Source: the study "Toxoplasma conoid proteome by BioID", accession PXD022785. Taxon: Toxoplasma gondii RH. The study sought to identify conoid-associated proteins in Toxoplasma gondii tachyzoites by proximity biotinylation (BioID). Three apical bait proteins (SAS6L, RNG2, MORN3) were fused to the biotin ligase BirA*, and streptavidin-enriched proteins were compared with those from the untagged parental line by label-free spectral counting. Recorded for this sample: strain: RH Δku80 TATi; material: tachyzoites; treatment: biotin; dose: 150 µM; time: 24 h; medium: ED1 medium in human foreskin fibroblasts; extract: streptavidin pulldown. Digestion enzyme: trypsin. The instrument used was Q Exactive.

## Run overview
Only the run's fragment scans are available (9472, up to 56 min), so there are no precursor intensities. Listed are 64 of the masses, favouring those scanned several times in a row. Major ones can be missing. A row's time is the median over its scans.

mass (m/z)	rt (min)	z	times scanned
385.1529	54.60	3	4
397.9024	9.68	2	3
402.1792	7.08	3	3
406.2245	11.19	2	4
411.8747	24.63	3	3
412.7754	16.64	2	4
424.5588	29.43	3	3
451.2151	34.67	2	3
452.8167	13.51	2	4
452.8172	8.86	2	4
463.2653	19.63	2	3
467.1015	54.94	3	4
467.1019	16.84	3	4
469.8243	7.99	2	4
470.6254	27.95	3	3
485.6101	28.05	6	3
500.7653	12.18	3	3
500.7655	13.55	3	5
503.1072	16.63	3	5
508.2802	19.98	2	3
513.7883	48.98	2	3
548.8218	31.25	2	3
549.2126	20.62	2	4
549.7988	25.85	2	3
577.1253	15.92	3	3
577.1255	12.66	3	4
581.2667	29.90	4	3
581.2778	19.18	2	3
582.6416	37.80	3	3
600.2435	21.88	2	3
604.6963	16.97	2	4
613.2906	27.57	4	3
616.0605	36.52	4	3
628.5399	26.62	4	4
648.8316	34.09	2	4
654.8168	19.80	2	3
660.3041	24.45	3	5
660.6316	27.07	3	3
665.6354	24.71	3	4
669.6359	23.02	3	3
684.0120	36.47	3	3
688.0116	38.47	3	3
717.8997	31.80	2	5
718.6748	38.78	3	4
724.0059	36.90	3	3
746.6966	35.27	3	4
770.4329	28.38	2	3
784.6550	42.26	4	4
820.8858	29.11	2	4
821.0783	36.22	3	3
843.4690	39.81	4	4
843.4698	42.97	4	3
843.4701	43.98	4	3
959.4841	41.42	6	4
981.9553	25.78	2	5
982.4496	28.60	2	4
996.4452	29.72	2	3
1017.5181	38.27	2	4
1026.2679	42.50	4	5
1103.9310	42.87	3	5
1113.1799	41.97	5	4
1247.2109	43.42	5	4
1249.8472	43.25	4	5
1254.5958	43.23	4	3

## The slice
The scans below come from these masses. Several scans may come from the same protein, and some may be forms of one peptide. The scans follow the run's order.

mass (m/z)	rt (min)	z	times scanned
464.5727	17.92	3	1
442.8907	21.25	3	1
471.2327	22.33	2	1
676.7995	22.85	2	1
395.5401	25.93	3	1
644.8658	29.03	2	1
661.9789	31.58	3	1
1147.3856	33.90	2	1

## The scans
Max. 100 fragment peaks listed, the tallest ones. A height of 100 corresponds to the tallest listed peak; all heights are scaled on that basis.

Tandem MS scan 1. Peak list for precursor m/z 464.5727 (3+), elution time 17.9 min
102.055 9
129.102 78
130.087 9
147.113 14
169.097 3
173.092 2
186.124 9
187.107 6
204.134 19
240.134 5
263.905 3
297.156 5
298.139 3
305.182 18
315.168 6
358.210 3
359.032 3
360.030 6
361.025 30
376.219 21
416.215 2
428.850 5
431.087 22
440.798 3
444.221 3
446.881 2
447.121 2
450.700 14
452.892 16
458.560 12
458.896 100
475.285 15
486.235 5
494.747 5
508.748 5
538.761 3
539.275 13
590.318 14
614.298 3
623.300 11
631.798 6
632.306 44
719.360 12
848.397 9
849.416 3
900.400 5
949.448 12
Peak identities:
y1 +K 147.113
y2 +G 204.134
y3 +T 305.182
y4 +A 376.219
y5 +V 475.285
y6 +D 590.318
y7 +E 719.360
y8 +E 848.397
y9 +T 949.448
y10^2+ +K 539.275
y12^2+ +GE 632.306
b2 +KG 186.124
b3 +E 315.168
b9^2+ 508.748
b12^2+ +ATG 623.300
y1-H2O 129.102
y1-NH3 130.087
y2-NH3 187.107
y4-H2O 358.210
b2-NH3 169.097
b3-H2O 297.156
b3-NH3 298.139
b8-NH3 900.400
b8-NH3^2+ 450.700
b12-H2O^2+ 614.298
parent-NH3^3+ 458.896
AT internal 173.092
GEKT internal 416.215
imm. E 102.055
Ranking:
* KGEKTEEDVATGK - confident, 99%

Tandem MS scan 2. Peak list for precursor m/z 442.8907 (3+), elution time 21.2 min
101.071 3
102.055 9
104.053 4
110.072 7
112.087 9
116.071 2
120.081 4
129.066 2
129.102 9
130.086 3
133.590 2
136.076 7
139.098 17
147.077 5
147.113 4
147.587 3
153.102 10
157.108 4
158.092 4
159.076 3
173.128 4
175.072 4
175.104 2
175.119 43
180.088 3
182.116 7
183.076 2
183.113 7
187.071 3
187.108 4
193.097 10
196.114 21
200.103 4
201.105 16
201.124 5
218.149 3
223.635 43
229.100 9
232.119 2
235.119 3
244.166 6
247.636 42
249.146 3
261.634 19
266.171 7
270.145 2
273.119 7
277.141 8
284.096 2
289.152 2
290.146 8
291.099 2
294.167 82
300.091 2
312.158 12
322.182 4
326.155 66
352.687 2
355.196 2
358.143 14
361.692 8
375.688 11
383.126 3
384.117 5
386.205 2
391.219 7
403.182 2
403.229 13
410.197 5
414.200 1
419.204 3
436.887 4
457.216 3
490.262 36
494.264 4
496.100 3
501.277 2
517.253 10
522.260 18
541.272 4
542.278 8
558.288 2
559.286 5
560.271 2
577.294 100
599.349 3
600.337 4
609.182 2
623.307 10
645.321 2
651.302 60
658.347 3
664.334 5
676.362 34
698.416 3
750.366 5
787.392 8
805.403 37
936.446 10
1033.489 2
Peak identities:
y1 +R 175.119
y2 +D 290.146
y3 +L 403.229
y4 +S 490.262
y5 +S 577.294
y5^2+ 289.152
y6 +V 676.362
y7 +E 805.403
y8 +M 936.446
y9 +P 1033.489
y9^2+ 517.253
b2 +RH 294.167
b2^2+ 147.587
b3 +P 391.219
b3^2+ 196.114
b4 +M 522.260
b4^2+ 261.634
b5 +E 651.302
b5^2+ 326.155
b6 +V 750.366
b6^2+ 375.688
b7^2+ +S 419.204
y1-H2O 157.108
y1-NH3 158.092
y2-NH3 273.119
y3-NH3 386.205
y5-H2O 559.286
y5-NH3 560.271
y6-H2O 658.347
y7-H2O 787.392
b2-NH3 277.141
b3-H2O^2+ 187.108
b7-H2O^2+ 410.197
a2 266.171
a4 494.264
a5 623.307
parent-H2O^3+ 436.887
SS-CO internal 147.077
SL-CO internal 173.128
SS internal 175.072
SL-H2O internal 183.113
PM-CO internal 201.105
SL internal 201.124
PM internal 229.100
HP internal 235.119
PME internal 358.143
EVSS internal 403.182
imm. E 102.055
imm. M 104.053
imm. H 110.072
imm. R-NH3 112.087
Ranking:
* RHPMEVSSLDR - confident, 99%

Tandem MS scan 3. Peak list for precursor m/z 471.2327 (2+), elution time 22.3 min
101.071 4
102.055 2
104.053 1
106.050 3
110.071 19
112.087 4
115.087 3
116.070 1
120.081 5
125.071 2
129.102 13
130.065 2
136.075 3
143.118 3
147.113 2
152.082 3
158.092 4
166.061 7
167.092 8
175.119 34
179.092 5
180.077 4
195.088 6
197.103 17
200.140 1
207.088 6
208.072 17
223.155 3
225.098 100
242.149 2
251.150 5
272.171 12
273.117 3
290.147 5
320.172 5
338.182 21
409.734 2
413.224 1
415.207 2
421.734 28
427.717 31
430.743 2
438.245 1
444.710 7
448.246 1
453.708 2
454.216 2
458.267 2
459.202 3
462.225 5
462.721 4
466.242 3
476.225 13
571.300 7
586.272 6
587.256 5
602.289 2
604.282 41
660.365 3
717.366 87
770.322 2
Peak identities:
y1 +R 175.119
y2 +D 290.147
y3 +W 476.225
y4 +Q 604.282
y5 +L 717.366
y6^2+ +H 427.717
b2 +SH 225.098
b3 +L 338.182
b4 +Q 466.242
y1-NH3 158.092
y2-NH3 273.117
y3-NH3 459.202
y4-H2O 586.272
y4-NH3 587.256
b2-H2O 207.088
b3-H2O 320.172
a2 197.103
a4 438.245
parent-H2O^2+ 462.225
parent-NH3^2+ 462.721
HL-CO internal 223.155
LQ internal 242.149
HL internal 251.150
imm. Q 101.071
imm. H 110.071
imm. R-NH3 112.087
Ranking:
* SHLQWDR - confident, 99%

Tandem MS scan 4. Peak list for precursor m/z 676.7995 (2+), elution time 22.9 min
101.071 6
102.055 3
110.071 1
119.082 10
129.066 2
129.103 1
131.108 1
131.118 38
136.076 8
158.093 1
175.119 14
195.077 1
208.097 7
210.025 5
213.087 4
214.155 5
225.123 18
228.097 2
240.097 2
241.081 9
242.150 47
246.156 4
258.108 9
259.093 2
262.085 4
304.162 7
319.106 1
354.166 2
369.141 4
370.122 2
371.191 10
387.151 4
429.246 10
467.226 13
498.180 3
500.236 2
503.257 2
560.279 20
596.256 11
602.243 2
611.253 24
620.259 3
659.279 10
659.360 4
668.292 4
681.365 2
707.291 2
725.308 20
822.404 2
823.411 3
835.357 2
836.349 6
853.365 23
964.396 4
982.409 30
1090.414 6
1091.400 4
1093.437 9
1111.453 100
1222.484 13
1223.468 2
Peak identities:
y1 +R 175.119
y2 +E 304.162
y3 +Y 467.226
y5 +EE 725.308
y6 +Q 853.365
y7 +E 982.409
y8 +E 1111.453
y9^2+ +Q 620.259
b2 +LQ 242.150
b3 +E 371.191
b4 +E 500.236
y1-NH3 158.093
y5-H2O 707.291
y6-H2O 835.357
y6-NH3 836.349
y7-H2O 964.396
y8-H2O 1093.437
y9-NH3 1222.484
y9-H2O^2+ 611.253
b2-NH3 225.123
b3-NH3 354.166
a2 214.155
parent-NH3^2+ 668.292
QE-H2O internal 240.097
EE-H2O internal 241.081
QE internal 258.108
EE internal 259.093
QEE-H2O internal 369.141
QEE internal 387.151
imm. Q 101.071
imm. E 102.055
imm. Y 136.076
Ranking:
* LQEEQEEYER - confident, 99%

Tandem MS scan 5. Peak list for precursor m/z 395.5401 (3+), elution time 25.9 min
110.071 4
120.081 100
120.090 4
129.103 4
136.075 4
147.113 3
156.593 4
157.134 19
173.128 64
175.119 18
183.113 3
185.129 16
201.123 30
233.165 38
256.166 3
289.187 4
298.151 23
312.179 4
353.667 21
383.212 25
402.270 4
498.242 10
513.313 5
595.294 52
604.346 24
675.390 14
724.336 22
Peak identities:
y1 +R 175.119
y2 +H 312.179
y2^2+ 156.593
y3 +A 383.212
y4 +D 498.242
y5 +P 595.294
y5^2+ 298.151
y6 +E 724.336
y6-H2O^2+ 353.667
a2 233.165
TV-CO internal 173.128
TV-H2O internal 183.113
TV internal 201.123
imm. H 110.071
imm. F 120.081
Ranking:
* FLTVEPDAHR - confident, 99%
Probable second peptide in the scan: LAAMIAAK/2 at m/z 394.74, with y1 147.113, b2 185.129, b3 256.166, y3 289.187, y4 402.270, y6 604.346, y7 675.390

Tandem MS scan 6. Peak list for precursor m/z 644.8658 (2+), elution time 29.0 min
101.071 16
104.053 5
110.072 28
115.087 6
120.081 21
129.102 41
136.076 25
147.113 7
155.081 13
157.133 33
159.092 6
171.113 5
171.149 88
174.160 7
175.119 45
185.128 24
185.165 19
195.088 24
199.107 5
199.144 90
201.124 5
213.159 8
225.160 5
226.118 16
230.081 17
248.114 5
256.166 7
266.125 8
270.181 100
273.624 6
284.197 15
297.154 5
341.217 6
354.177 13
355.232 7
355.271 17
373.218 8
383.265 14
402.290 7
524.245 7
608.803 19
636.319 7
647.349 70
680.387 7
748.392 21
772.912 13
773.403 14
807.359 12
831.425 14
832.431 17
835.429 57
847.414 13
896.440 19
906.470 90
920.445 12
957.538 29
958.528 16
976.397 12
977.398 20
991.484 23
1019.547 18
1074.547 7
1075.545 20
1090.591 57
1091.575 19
Peak identities:
y1 +K 147.113
y5 647.349
y6 +T 748.392
y7 +S 835.429
y8 +A 906.470
y9 +I 1019.547
y10 +A 1090.591
b2 +VV 199.144
b3 +A 270.181
b4 +I 383.265
y1-H2O 129.102
a2 171.149
a4 355.271
AI-CO internal 157.133
VA internal 171.113
AI internal 185.128
TP internal 199.107
PQ internal 226.118
AIA internal 256.166
VAI internal 284.197
PQQ internal 354.177
VAIA internal 355.232
imm. Q 101.071
imm. F 120.081
Ranking:
* VVAIASTPQQFK - confident, 99%

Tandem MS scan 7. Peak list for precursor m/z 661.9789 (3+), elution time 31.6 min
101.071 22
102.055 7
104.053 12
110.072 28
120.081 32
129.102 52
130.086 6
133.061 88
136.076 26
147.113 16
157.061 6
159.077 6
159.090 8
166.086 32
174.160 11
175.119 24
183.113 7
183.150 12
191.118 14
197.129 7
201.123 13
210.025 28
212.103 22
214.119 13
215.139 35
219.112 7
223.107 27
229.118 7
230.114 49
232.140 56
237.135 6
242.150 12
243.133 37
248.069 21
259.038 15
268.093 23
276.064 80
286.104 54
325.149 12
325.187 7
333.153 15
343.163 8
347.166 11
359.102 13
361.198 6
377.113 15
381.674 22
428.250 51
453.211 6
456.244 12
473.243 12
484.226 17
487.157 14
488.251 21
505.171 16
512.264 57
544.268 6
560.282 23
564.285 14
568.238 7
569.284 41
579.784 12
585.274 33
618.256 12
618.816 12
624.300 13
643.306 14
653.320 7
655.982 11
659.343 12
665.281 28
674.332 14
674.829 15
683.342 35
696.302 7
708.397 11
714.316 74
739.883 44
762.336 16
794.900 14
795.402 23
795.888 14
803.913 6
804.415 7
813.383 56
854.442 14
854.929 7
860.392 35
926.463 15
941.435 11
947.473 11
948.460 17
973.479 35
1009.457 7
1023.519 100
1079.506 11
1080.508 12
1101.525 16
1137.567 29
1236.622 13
Peak identities: no assignments
Ranking: unknown

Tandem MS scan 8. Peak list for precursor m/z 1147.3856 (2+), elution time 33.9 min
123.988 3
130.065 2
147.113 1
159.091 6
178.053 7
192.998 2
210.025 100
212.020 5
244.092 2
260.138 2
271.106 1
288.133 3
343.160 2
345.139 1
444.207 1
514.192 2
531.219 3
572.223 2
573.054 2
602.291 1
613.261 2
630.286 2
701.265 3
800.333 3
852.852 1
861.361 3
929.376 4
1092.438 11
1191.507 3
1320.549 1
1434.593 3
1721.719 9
Peak identities: no assignments
Ranking: unassigned

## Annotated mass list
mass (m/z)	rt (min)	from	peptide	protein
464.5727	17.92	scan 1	KGEKTEEDVATGK	Uncharacterized protein (A0A125YIU6)
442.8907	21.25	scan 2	RHPMEVSSLDR	Uncharacterized protein (A0A125YIU6)
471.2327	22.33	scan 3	SHLQWDR	Uncharacterized protein (A0A125YIU6)
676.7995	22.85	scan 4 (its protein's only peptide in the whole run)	LQEEQEEYER	Heat shock protein, putative (A0A0F7V187) (rests on one peptide)
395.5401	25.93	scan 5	FLTVEPDAHR	Uncharacterized protein (A0A125YIU6)
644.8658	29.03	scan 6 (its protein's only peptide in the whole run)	VVAIASTPQQFK	40S ribosomal protein S18, putative (B9PMB3) (rests on one peptide)
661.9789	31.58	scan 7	unlabelled	-
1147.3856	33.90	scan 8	unlabelled	-

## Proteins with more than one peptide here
- Scans 1, 2, 3 and 5: 4 peptides of Uncharacterized protein (BN1205_033810, A0A125YIU6). These scans cover residues 211-227, 255-265 and 271-283 of its 388 residues.